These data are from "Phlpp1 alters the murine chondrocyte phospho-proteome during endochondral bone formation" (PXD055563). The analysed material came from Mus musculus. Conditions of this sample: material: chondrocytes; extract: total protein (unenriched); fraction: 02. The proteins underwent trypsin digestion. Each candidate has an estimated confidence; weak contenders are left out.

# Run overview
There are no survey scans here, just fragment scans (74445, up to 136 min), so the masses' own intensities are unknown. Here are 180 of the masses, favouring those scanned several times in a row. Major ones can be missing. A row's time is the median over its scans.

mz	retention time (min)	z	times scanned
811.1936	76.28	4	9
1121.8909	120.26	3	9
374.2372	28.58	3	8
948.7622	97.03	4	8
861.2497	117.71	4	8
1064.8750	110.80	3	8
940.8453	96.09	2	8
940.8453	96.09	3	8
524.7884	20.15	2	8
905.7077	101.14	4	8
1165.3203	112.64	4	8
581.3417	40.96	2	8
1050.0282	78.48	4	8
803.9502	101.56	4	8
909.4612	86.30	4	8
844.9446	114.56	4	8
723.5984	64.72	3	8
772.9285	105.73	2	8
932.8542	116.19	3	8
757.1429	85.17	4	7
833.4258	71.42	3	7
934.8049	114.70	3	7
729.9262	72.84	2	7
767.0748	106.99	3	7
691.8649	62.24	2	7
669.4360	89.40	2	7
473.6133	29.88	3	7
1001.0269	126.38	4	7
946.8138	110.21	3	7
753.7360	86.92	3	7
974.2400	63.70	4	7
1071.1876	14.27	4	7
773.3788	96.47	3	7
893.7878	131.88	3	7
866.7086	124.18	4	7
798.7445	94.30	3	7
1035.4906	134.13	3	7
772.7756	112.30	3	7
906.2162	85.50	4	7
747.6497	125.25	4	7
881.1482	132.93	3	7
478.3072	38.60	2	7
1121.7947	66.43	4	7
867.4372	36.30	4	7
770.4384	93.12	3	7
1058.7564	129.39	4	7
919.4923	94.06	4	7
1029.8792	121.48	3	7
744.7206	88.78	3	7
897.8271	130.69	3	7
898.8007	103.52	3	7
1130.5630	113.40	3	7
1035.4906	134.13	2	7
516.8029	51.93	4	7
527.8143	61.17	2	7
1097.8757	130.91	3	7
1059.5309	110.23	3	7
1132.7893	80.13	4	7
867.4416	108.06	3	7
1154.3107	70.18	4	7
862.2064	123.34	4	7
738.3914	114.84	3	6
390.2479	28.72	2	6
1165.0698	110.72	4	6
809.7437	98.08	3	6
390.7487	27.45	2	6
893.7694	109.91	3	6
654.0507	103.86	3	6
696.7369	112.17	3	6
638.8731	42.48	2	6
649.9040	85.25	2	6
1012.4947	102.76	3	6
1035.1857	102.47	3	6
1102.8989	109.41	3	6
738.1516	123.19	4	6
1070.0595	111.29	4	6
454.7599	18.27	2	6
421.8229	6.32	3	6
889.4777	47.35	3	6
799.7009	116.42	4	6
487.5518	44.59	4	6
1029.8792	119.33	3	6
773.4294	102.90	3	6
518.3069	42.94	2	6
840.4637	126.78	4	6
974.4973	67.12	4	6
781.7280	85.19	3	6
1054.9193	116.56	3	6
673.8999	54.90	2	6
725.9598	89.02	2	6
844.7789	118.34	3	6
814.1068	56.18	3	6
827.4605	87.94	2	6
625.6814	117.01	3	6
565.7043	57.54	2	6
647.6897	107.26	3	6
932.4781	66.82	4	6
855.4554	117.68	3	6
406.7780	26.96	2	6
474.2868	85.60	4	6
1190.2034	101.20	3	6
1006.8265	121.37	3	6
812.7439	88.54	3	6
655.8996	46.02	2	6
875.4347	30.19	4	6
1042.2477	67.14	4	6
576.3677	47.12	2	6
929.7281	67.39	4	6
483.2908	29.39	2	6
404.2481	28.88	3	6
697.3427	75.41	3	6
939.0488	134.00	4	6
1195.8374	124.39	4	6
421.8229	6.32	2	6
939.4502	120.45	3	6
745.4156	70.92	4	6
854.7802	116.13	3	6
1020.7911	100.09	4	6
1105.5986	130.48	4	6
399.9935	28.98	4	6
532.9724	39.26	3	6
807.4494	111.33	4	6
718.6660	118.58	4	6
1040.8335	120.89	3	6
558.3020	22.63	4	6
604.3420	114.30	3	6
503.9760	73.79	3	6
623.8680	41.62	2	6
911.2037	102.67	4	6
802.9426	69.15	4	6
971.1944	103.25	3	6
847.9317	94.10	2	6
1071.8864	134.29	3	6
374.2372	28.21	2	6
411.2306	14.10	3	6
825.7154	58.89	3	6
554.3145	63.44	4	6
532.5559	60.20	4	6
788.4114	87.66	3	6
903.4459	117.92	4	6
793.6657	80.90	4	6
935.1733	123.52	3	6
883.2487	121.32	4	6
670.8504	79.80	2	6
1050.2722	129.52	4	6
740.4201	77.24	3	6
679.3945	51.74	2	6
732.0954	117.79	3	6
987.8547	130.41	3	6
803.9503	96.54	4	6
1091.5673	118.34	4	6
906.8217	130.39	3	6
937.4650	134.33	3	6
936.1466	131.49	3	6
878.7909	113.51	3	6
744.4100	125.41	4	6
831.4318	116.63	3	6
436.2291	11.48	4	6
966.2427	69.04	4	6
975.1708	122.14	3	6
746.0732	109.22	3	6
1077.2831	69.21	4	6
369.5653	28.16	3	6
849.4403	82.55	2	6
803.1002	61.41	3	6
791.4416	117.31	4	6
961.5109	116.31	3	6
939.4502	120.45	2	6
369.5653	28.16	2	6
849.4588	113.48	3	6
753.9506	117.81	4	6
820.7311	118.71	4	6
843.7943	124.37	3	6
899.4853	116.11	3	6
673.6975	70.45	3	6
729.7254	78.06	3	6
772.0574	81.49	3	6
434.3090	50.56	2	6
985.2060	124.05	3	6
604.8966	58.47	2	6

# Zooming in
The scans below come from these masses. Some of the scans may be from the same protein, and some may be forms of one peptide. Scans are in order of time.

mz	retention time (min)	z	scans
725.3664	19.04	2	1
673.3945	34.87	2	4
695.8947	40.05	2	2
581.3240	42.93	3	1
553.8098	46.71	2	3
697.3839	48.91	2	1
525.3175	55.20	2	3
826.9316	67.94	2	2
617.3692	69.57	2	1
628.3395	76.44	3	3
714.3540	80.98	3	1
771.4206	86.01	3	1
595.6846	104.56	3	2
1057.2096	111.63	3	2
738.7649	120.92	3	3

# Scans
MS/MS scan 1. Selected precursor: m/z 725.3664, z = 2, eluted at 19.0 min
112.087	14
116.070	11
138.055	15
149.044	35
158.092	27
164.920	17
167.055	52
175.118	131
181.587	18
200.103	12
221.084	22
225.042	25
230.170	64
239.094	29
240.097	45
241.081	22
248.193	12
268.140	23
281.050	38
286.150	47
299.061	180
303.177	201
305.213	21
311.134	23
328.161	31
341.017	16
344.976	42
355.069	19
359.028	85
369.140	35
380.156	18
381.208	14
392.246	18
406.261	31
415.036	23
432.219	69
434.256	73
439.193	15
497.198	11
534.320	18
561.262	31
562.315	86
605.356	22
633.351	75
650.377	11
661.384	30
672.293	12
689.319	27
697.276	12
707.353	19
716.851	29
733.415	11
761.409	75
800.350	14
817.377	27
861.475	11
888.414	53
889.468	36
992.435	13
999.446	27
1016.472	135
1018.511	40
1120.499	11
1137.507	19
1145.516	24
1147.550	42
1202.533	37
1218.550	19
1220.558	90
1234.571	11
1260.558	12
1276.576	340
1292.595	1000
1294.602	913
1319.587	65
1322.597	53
Proposed sequence: [+304.2071]-EQAQQEEQR (confident, 99%)
Source protein: Transcription factor EB (Tfeb, Q9R210)
Interpreted peaks: 112.087 R-NH3 immonium; 158.092 y1-NH3; 175.118 y1; 286.150 y2-NH3; 303.177 y2; 305.213 intact tag; 328.161 QAQ internal; 406.261 a1; 432.219 y3; 434.256 b1; 534.320 a2; 561.262 y4; 562.315 b2; 605.356 a3; 633.351 b3; 672.293 y5-NH3; 689.319 y5; 716.851 precursor-NH3^2; 733.415 a4; 761.409 b4; 800.350 y6-NH3; 817.377 y6; 861.475 a5; 888.414 y7; 889.468 b5; 999.446 y8-NH3; 1016.472 y8; 1018.511 b6; 1147.550 b7

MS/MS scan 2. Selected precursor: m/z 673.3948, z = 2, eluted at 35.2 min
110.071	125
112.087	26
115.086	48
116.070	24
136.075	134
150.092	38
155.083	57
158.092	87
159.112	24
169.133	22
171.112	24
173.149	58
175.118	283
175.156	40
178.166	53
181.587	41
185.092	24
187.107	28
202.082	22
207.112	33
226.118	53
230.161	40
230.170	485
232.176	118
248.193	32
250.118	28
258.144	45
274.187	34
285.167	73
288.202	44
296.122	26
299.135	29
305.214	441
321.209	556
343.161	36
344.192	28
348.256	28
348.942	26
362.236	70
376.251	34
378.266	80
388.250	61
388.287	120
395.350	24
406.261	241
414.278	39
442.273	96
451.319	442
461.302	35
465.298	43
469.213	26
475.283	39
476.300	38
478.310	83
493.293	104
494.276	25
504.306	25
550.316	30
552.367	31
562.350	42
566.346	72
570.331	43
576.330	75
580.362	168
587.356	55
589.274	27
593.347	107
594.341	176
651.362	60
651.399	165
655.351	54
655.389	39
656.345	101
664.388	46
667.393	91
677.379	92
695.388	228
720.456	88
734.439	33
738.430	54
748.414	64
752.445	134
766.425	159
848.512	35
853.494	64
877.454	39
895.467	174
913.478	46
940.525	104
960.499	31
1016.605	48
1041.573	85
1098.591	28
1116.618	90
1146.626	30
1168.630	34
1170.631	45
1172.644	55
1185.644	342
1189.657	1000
Proposed sequence: [+304.2071]-TSTTAEK[+304.2071] (confident, 99%)
Source protein: ATP-dependent RNA helicase DDX19A (Ddx19a, Q61655)
Interpreted peaks: 305.214 intact tag; 378.266 a1; 406.261 b1; 451.319 y1; 465.298 a2; 475.283 b2-H2O; 493.293 b2; 562.350 y2-H2O; 566.346 a3; 576.330 b3-H2O; 580.362 y2; 594.341 b3; 651.399 y3; 664.388 precursor-H2O^2; 667.393 a4; 677.379 b4-H2O; 695.388 b4; 734.439 y4-H2O; 738.430 a5; 748.414 b5-H2O; 752.445 y4; 766.425 b5; 853.494 y5; 877.454 b6-H2O; 895.467 b6; 940.525 y6

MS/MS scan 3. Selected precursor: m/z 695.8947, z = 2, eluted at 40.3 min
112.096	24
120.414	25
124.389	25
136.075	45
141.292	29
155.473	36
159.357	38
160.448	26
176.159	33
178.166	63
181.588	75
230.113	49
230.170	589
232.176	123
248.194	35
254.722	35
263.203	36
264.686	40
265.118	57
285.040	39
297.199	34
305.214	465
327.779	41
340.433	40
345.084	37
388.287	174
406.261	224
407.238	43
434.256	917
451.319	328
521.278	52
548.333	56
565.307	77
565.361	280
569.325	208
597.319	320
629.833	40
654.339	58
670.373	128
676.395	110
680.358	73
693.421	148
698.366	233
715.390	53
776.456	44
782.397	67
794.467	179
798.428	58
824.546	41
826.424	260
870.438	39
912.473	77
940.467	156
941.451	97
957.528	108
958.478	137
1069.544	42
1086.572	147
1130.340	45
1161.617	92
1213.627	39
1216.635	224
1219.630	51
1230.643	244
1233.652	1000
Proposed sequence: [+304.2071]-EYTGANK[+304.2071] (probable, 95%)
Source protein: Guanine nucleotide-binding protein G(i) subunit alpha-2 (Gnai2, P08752)
Interpreted peaks: 136.075 Y immonium; 230.113 TGA internal; 265.118 YT internal; 305.214 intact tag; 406.261 a1; 434.256 b1; 451.319 y1; 548.333 y2-NH3; 565.361 y2; 569.325 a2; 597.319 b2; 670.373 a3; 676.395 y4-NH3; 680.358 b3-H2O; 693.421 y4; 698.366 b3; 776.456 y5-H2O; 794.467 y5; 798.428 a5; 826.424 b5; 912.473 a6; 940.467 b6; 957.528 y6

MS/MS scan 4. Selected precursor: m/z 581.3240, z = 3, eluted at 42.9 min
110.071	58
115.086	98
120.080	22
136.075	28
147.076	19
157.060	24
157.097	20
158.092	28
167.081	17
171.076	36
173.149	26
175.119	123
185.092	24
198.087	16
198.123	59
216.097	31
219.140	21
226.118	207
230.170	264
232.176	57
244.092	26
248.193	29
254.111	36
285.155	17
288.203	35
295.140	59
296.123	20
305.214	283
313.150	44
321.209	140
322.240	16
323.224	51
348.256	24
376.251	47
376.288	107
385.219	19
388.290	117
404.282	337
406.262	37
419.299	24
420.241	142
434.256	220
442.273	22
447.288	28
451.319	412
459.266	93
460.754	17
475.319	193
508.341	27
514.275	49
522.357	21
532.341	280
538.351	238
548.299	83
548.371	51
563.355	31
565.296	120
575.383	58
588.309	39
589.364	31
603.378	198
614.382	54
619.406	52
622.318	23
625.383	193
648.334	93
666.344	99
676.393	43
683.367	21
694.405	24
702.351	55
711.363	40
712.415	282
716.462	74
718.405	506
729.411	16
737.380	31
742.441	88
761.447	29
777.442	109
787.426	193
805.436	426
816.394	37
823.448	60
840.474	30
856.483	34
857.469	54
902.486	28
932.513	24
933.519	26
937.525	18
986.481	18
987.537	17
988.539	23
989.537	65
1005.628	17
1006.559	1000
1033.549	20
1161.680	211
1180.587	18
Proposed sequence: [+304.2071]-VAGADSPQSSSK[+304.2071] (confident, 99%)
Source protein: Isoleucine--tRNA ligase, mitochondrial (Iars2, Q8BIJ6)
Interpreted peaks: 157.097 SP-CO internal; 167.081 SP-H2O internal; 185.092 SP internal; 198.087 QS-H2O internal; 198.123 PQ-CO internal; 216.097 QS internal; 226.118 PQ internal; 244.092 GAD internal; 295.140 SPQ-H2O internal; 305.214 intact tag; 313.150 SPQ internal; 376.288 a1; 404.282 b1; 451.319 y1; 460.754 y6-NH3^2; 475.319 b2; 532.341 b3; 538.351 y2; 575.383 a4; 603.378 b4; 625.383 y3; 694.405 y4-H2O; 712.415 y4; 718.405 b5; 777.442 a6; 787.426 b6-H2O; 805.436 b6; 823.448 y5-NH3; 840.474 y5; 902.486 b7; 937.525 y6

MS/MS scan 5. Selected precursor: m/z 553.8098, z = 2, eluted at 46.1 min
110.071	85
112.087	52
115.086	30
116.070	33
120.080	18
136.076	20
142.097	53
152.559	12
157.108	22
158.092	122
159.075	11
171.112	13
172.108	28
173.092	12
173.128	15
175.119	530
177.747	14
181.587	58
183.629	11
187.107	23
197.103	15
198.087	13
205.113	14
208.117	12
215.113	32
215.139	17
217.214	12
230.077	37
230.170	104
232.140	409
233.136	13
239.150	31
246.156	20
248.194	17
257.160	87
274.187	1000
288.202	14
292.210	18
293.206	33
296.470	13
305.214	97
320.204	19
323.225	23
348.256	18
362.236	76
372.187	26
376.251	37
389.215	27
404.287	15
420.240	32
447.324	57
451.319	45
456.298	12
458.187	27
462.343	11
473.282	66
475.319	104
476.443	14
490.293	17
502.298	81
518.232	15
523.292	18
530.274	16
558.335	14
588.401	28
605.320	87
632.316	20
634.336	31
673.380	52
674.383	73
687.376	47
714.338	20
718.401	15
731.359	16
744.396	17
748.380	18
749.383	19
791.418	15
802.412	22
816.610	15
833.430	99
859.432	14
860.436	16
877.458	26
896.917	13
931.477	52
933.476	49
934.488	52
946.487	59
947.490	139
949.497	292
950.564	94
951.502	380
Proposed sequence: [+304.2071]-ANDLDVR (confident, 98%)
Source protein: Transcription factor EB (Tfeb, Q9R210)
Interpreted peaks: 112.087 R-NH3 immonium; 157.108 y1-H2O; 158.092 y1-NH3; 175.119 y1; 257.160 y2-NH3; 274.187 y2; 305.214 intact tag; 348.256 a1; 372.187 y3-NH3; 376.251 b1; 389.215 y3; 458.187 NDLD internal; 490.293 b2; 502.298 y4; 605.320 b3; 714.338 y6-NH3; 718.401 b4; 833.430 b5
Likely interfering peptide: [+304.2071]-DVDNALR (2+), giving 288.202 y2; 473.282 y4; 634.336 b3; 687.376 y6; 748.380 b4

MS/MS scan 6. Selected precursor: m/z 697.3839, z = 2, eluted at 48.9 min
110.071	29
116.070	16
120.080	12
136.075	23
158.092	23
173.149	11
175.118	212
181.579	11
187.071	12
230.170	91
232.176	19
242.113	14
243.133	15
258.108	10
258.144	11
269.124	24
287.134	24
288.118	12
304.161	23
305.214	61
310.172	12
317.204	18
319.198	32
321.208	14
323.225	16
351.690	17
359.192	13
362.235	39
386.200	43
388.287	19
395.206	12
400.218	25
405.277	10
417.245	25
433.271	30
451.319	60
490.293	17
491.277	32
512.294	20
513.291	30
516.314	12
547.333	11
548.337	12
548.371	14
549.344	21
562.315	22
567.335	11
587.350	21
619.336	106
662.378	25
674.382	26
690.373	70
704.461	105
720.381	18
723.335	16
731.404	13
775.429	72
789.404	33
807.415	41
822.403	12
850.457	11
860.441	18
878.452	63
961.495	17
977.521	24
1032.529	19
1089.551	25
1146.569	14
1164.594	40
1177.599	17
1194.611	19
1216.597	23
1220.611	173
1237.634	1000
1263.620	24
Proposed sequence: [+304.2071]-GAGETSAVLER (confident, 99%)
Source protein: tRNA (32-2'-O)-methyltransferase regulator THADA (Thada, A8C756)
Interpreted peaks: 158.092 y1-NH3; 175.118 y1; 258.108 AGE internal; 258.144 SAV internal; 287.134 y2-NH3; 288.118 GET internal; 304.161 y2; 305.214 intact tag; 359.192 TSAV internal; 362.235 b1; 400.218 y3-NH3; 405.277 a2; 417.245 y3; 433.271 b2; 490.293 b3; 516.314 y4; 587.350 y5; 619.336 b4; 674.382 y6; 720.381 b5; 775.429 y7; 789.404 b6-H2O; 807.415 b6; 850.457 a7; 860.441 b7-H2O; 878.452 b7; 961.495 y9; 977.521 b8; 1032.529 y10

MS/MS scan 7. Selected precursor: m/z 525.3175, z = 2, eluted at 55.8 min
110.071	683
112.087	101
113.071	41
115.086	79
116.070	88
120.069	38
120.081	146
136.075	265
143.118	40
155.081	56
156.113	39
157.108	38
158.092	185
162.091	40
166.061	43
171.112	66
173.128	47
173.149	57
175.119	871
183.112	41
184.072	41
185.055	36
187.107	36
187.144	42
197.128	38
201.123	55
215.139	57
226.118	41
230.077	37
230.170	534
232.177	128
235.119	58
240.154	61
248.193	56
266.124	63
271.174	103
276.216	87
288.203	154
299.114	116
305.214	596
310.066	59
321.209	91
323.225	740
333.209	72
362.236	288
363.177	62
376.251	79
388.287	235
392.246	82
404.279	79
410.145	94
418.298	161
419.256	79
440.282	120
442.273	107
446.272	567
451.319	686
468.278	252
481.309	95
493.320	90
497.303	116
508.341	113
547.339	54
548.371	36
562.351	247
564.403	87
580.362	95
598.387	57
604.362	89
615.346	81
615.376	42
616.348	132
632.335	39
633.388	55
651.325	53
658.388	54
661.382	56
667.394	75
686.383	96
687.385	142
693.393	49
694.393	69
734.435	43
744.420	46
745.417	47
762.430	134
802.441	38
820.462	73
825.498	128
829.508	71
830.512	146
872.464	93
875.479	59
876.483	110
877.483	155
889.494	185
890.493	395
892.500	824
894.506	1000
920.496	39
Proposed sequence: [+304.2071]-LEGGTLR (possible, 60%)
Source protein: Contactin-associated protein like 5-1 (Cntnap5a, Q0V8T9) (or a close relative), if the peptide is right
Interpreted peaks: 112.087 R-NH3 immonium; 157.108 y1-H2O; 158.092 y1-NH3; 175.119 y1; 271.174 y2-NH3; 288.203 y2; 305.214 intact tag; 418.298 b1; 446.272 y4; 547.339 b2; 604.362 b3; 632.335 y6; 633.388 a4; 661.382 b4; 734.435 a5; 744.420 b5-H2O; 762.430 b5

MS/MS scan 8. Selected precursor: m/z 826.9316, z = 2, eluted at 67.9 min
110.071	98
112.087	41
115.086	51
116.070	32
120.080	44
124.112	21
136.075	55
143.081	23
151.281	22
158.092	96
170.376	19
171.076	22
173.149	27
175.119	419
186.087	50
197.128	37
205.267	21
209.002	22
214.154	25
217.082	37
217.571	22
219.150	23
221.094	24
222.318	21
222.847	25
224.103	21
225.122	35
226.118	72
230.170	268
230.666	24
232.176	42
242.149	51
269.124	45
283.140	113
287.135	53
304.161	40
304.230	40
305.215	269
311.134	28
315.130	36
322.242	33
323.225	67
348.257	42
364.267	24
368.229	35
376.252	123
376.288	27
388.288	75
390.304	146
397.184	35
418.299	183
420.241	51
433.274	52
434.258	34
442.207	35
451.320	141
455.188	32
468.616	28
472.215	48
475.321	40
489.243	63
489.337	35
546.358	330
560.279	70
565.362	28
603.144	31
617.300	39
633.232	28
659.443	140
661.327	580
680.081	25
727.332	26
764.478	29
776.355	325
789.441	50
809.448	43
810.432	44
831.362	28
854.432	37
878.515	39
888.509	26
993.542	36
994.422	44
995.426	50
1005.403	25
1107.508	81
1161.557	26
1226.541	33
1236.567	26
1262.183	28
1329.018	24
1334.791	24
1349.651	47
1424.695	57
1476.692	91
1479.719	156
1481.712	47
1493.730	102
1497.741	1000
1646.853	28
Proposed sequence: none found

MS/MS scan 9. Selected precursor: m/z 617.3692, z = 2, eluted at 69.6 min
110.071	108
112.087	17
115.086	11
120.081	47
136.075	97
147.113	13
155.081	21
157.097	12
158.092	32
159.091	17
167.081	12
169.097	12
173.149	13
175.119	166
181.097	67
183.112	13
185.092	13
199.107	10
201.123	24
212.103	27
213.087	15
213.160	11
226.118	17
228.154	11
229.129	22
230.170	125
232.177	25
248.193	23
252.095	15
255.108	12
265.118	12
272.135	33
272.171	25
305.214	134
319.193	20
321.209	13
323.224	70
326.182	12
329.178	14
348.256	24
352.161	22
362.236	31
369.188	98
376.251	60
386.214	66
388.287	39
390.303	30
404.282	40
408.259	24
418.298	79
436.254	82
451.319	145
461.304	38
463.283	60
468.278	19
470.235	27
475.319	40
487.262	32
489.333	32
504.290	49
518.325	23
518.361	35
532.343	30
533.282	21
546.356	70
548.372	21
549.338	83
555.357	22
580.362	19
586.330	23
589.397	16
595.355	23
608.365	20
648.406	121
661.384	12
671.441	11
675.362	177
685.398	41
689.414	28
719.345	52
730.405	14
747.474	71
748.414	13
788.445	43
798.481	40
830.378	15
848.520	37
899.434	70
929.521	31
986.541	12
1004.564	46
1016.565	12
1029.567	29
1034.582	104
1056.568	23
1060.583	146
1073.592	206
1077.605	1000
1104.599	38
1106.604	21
Proposed sequence: [+304.2071]-MIVVTPNR (confident, 99%)
Source protein: GATOR2 complex protein MIOS (Mios, Q8VE19)
Interpreted peaks: 112.087 R-NH3 immonium; 158.092 y1-NH3; 175.119 y1; 272.135 y2-NH3; 305.214 intact tag; 369.188 y3-NH3; 386.214 y3; 408.259 a1; 436.254 b1; 470.235 y4-NH3; 487.262 y4; 549.338 b2; 586.330 y5; 608.365 precursor-H2O^2; 648.406 b3; 685.398 y6; 747.474 b4; 798.481 y7; 848.520 b5

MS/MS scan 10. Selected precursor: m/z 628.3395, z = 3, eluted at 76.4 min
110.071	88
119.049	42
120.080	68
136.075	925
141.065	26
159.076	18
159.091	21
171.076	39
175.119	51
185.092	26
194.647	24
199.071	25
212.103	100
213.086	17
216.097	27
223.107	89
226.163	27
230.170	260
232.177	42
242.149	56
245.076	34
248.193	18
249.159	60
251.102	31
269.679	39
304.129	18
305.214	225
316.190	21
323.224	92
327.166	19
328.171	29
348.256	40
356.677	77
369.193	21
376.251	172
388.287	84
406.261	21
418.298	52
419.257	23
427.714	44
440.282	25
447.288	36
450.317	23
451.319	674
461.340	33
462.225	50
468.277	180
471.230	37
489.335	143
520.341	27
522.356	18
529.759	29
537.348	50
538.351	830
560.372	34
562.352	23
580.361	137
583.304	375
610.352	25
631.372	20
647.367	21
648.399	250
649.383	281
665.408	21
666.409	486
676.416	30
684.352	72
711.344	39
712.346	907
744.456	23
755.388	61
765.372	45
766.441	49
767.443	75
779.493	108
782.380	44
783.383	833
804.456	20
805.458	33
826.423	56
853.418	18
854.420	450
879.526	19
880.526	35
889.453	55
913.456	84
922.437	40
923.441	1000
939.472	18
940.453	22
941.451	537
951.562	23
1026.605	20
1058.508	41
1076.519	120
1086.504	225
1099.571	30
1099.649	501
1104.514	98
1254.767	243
Proposed sequence: [+304.2071]-YDEAASYIQSK[+304.2071] (confident, 99%)
Source protein: Guanine nucleotide-binding protein G(i) subunit alpha-2 (Gnai2, P08752)
Interpreted peaks: 136.075 Y immonium; 141.065 AS-H2O internal; 159.076 AS internal; 216.097 QS internal; 223.107 SY-CO internal; 226.163 y1^2; 242.149 IQ internal; 245.076 DE internal; 251.102 SY internal; 269.679 y2^2; 305.214 intact tag; 440.282 a1; 451.319 y1; 468.277 b1; 520.341 y2-H2O; 538.351 y2; 583.304 b2; 648.399 y3-H2O; 649.383 y3-NH3; 666.409 y3; 684.352 a3; 712.346 b3; 755.388 a4; 765.372 b4-H2O; 779.493 y4; 783.383 b4; 826.423 a5; 854.420 b5; 913.456 a6; 923.441 b6-H2O; 941.451 b6; 1076.519 a7; 1086.504 b7-H2O; 1104.514 b7

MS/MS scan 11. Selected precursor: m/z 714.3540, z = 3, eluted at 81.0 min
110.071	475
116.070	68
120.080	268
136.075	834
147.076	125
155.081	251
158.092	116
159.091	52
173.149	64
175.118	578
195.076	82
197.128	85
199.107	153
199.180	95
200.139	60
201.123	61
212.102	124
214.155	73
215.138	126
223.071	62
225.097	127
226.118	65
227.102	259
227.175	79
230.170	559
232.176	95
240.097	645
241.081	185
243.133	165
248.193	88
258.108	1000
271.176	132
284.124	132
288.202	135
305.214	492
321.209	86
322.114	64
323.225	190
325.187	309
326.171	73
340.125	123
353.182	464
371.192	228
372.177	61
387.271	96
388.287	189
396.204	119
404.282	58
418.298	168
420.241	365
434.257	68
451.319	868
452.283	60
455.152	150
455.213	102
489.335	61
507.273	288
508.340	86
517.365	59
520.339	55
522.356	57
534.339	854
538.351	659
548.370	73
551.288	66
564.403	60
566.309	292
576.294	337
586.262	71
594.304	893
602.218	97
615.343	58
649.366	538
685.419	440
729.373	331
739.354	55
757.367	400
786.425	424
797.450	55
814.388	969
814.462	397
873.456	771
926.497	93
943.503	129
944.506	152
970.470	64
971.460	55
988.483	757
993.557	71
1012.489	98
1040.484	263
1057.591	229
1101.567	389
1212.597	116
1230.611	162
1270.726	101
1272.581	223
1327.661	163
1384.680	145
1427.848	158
Proposed sequence: [+304.2071]-DSSYGPEIDSHDFVLR (confident, 99%)
Source protein: CMP-N-acetylneuraminate-beta-galactosamide-alpha-2,3-sialyltransferase 1 (St3gal1, P54751)
Interpreted peaks: 110.071 H immonium; 120.080 F immonium; 136.075 Y immonium; 155.081 GP internal; 158.092 y1-NH3; 175.118 y1; 199.107 PE-CO internal; 215.138 EI-CO internal; 225.097 SH internal; 227.102 PE internal; 243.133 EI internal; 271.176 y2-NH3; 284.124 GPE internal; 288.202 y2; 305.214 intact tag; 322.114 DSH-H2O internal; 325.187 y5^2; 340.125 DSH internal; 387.271 y3; 420.241 b1; 455.152 DSHD internal; 455.213 PEID internal; 507.273 b2; 534.339 y4; 551.288 y9^2; 566.309 a3; 576.294 b3-H2O; 594.304 b3; 649.366 y5; 729.373 a4; 739.354 b4-H2O; 757.367 b4; 786.425 y6; 814.388 b5; 873.456 y7; 970.470 y8-H2O; 971.460 y8-NH3; 988.483 y8; 1012.489 a7; 1040.484 b7; 1101.567 y9; 1212.597 y10-H2O; 1230.611 y10; 1327.661 y11; 1384.680 y12

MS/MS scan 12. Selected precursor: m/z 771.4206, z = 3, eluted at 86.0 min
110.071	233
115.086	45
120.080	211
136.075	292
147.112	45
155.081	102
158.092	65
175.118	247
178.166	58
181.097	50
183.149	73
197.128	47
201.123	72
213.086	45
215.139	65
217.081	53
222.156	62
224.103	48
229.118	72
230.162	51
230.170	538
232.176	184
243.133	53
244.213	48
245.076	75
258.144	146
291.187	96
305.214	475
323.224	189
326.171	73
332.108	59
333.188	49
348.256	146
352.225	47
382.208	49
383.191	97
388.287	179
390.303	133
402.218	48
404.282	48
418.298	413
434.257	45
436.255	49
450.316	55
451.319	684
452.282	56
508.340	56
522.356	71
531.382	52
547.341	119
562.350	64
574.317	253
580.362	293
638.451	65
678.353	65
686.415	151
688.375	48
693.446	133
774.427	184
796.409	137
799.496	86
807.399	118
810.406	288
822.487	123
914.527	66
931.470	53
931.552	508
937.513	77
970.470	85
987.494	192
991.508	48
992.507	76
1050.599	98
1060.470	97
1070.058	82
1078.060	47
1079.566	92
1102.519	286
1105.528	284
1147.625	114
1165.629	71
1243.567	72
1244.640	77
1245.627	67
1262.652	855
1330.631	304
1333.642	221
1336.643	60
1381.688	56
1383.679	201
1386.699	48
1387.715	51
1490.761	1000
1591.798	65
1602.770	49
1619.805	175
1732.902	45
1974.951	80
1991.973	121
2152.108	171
Proposed sequence: [+304.2071]-IERLDTDDLDEIEK[+304.2071] (confident, 99%)
Source protein: ATP-dependent RNA helicase DDX19A (Ddx19a, Q61655)
Interpreted peaks: 201.123 LD-CO internal; 215.139 EI-CO internal; 217.081 DT internal; 229.118 LD internal; 243.133 EI internal; 245.076 DE internal; 305.214 intact tag; 332.108 DTD internal; 352.225 b3^2; 390.303 a1; 418.298 b1; 451.319 y1; 547.341 b2; 562.350 y2-H2O; 574.317 b7^2; 580.362 y2; 686.415 b3-NH3; 688.375 b9^2; 693.446 y3; 796.409 y11-H2O^2; 799.496 b4-NH3; 810.406 b11^2; 822.487 y4; 914.527 b5-NH3; 931.470 b13^2; 931.552 b5; 937.513 y5; 1050.599 y6; 1147.625 b7; 1165.629 y7; 1244.640 b8-H2O; 1245.627 b8-NH3; 1262.652 b8; 1381.688 y9; 1490.761 b10; 1591.798 y11-H2O; 1602.770 b11-NH3; 1619.805 b11; 1732.902 b12

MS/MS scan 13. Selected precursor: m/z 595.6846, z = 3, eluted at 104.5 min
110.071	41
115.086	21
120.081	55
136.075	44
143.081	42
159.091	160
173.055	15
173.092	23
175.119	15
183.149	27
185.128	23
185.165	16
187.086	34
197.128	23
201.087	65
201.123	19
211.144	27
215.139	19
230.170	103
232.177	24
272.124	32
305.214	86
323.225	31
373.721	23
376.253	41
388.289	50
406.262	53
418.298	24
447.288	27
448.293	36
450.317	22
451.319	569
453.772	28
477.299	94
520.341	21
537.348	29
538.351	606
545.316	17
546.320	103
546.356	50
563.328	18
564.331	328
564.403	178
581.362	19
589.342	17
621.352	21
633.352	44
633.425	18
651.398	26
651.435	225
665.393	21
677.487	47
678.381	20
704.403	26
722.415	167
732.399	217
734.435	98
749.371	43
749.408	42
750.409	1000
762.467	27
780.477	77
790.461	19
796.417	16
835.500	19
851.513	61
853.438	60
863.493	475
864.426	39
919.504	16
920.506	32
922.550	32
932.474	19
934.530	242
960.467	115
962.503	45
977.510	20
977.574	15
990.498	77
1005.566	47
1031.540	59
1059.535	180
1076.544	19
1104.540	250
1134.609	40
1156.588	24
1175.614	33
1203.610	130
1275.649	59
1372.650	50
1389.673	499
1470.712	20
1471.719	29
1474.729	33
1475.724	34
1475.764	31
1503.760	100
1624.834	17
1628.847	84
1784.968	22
Proposed sequence: [+304.2071]-TASWLAAELSK[+304.2071] (confident, 99%)
Source protein: ATP-dependent RNA helicase DDX19A (Ddx19a, Q61655)
Interpreted peaks: 115.086 AA-CO internal; 143.081 AA internal; 159.091 W immonium; 173.092 AE-CO internal; 185.128 LA internal; 201.087 AE internal; 201.123 LS internal; 272.124 AAE internal; 305.214 intact tag; 406.262 b1; 451.319 y1; 477.299 b2; 520.341 y2-H2O; 538.351 y2; 546.320 b3-H2O; 564.331 b3; 633.425 y3-H2O; 651.435 y3; 722.415 a4; 732.399 b4-H2O; 750.409 b4; 762.467 y4-H2O; 780.477 y4; 835.500 a5; 851.513 y5; 863.493 b5; 922.550 y6; 934.530 b6; 977.574 a7; 1005.566 b7; 1134.609 b8

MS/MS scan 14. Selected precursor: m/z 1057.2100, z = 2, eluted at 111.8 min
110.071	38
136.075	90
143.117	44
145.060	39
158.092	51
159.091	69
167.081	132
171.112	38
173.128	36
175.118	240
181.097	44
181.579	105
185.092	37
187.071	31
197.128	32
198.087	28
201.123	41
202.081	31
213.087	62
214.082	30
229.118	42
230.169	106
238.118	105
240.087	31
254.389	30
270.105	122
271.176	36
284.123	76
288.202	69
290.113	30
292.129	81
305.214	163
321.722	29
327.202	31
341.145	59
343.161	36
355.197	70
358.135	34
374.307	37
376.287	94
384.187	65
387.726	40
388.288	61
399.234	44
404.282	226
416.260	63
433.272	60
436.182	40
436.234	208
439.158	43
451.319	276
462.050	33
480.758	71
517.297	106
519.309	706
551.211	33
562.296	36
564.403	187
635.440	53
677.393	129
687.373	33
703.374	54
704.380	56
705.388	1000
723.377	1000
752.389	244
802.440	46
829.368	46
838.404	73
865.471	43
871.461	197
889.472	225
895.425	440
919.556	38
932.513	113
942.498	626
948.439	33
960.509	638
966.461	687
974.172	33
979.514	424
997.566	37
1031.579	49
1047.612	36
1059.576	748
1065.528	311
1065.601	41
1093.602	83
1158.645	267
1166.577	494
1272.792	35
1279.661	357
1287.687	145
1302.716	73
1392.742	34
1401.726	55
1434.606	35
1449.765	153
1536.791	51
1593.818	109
Proposed sequence: no peptide assigned

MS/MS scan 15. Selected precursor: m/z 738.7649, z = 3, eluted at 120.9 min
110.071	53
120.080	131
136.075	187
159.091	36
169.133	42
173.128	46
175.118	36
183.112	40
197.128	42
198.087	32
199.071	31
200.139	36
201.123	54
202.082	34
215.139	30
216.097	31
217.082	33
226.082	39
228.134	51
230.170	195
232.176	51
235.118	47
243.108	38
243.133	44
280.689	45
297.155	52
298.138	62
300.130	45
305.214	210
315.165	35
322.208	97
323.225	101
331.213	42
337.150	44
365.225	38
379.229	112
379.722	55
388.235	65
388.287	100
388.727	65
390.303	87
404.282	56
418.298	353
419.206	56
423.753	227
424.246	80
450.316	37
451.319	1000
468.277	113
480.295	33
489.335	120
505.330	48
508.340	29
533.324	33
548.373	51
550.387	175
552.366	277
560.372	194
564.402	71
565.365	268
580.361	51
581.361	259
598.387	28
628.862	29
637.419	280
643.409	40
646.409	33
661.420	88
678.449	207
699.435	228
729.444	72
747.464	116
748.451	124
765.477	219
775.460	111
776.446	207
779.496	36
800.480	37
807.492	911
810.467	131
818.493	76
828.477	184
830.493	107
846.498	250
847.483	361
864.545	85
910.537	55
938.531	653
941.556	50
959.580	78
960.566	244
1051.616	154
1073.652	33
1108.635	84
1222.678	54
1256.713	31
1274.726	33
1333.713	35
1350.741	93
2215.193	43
Proposed sequence: [+304.2071]-LFLEMIGNQVQSVK[+304.2071] (confident, 99%)
Source protein: Tumor necrosis factor receptor superfamily member 11B (Tnfrsf11b, O08712)
Interpreted peaks: 120.080 F immonium; 198.087 QS-H2O internal; 200.139 QV-CO internal; 215.139 LE-CO internal; 216.097 QS internal; 228.134 QV internal; 243.108 NQ internal; 243.133 LE internal; 297.155 VQS-H2O internal; 300.130 GNQ internal; 305.214 intact tag; 315.165 VQS internal; 390.303 a1; 418.298 b1; 451.319 y1; 550.387 y2; 565.365 b2; 637.419 y3; 678.449 b3; 747.464 y4-H2O; 748.451 y4-NH3; 765.477 y4; 779.496 a4; 807.492 b4; 864.545 y5; 910.537 a5; 938.531 b5; 1051.616 b6; 1108.635 b7; 1222.678 b8; 1333.713 b9-NH3; 1350.741 b9

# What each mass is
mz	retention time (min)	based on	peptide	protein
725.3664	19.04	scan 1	[+304.2071]-EQAQQEEQR	Tfeb
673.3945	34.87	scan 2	[+304.2071]-TSTTAEK[+304.2071]	Ddx19a
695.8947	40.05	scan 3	[+304.2071]-EYTGANK[+304.2071]	Gnai2
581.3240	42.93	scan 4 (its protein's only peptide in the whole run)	[+304.2071]-VAGADSPQSSSK[+304.2071]	Iars2 (rests on one peptide)
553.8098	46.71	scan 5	[+304.2071]-ANDLDVR	Tfeb
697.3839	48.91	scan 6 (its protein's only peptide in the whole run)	[+304.2071]-GAGETSAVLER	Thada (rests on one peptide)
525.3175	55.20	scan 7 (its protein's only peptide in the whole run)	[+304.2071]-LEGGTLR (uncertain)	Cntnap5a (or a close relative), if the peptide is right (rests on one peptide)
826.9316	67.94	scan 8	unassigned	-
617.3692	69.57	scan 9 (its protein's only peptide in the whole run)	[+304.2071]-MIVVTPNR	Mios (rests on one peptide)
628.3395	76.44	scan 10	[+304.2071]-YDEAASYIQSK[+304.2071]	Gnai2
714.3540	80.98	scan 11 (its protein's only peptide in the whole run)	[+304.2071]-DSSYGPEIDSHDFVLR	St3gal1 (rests on one peptide)
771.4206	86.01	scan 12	[+304.2071]-IERLDTDDLDEIEK[+304.2071]	Ddx19a
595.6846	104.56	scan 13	[+304.2071]-TASWLAAELSK[+304.2071]	Ddx19a
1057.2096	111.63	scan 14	unassigned	-
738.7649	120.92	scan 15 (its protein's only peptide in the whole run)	[+304.2071]-LFLEMIGNQVQSVK[+304.2071]	Tnfrsf11b (rests on one peptide)

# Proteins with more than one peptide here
- Scans 1 and 5: 2 peptides of Transcription factor EB (Tfeb, Q9R210). These scans cover residues 14-22 and 264-270 of its 475 residues.
- Scans 2, 12 and 13: 3 peptides of ATP-dependent RNA helicase DDX19A (Ddx19a, Q61655). These scans cover residues 40-46, 344-354 and 462-475 of its 478 residues.
- Scans 3 and 10: 2 peptides of Guanine nucleotide-binding protein G(i) subunit alpha-2 (Gnai2, P08752). These scans cover residues 290-307 of its 355 residues.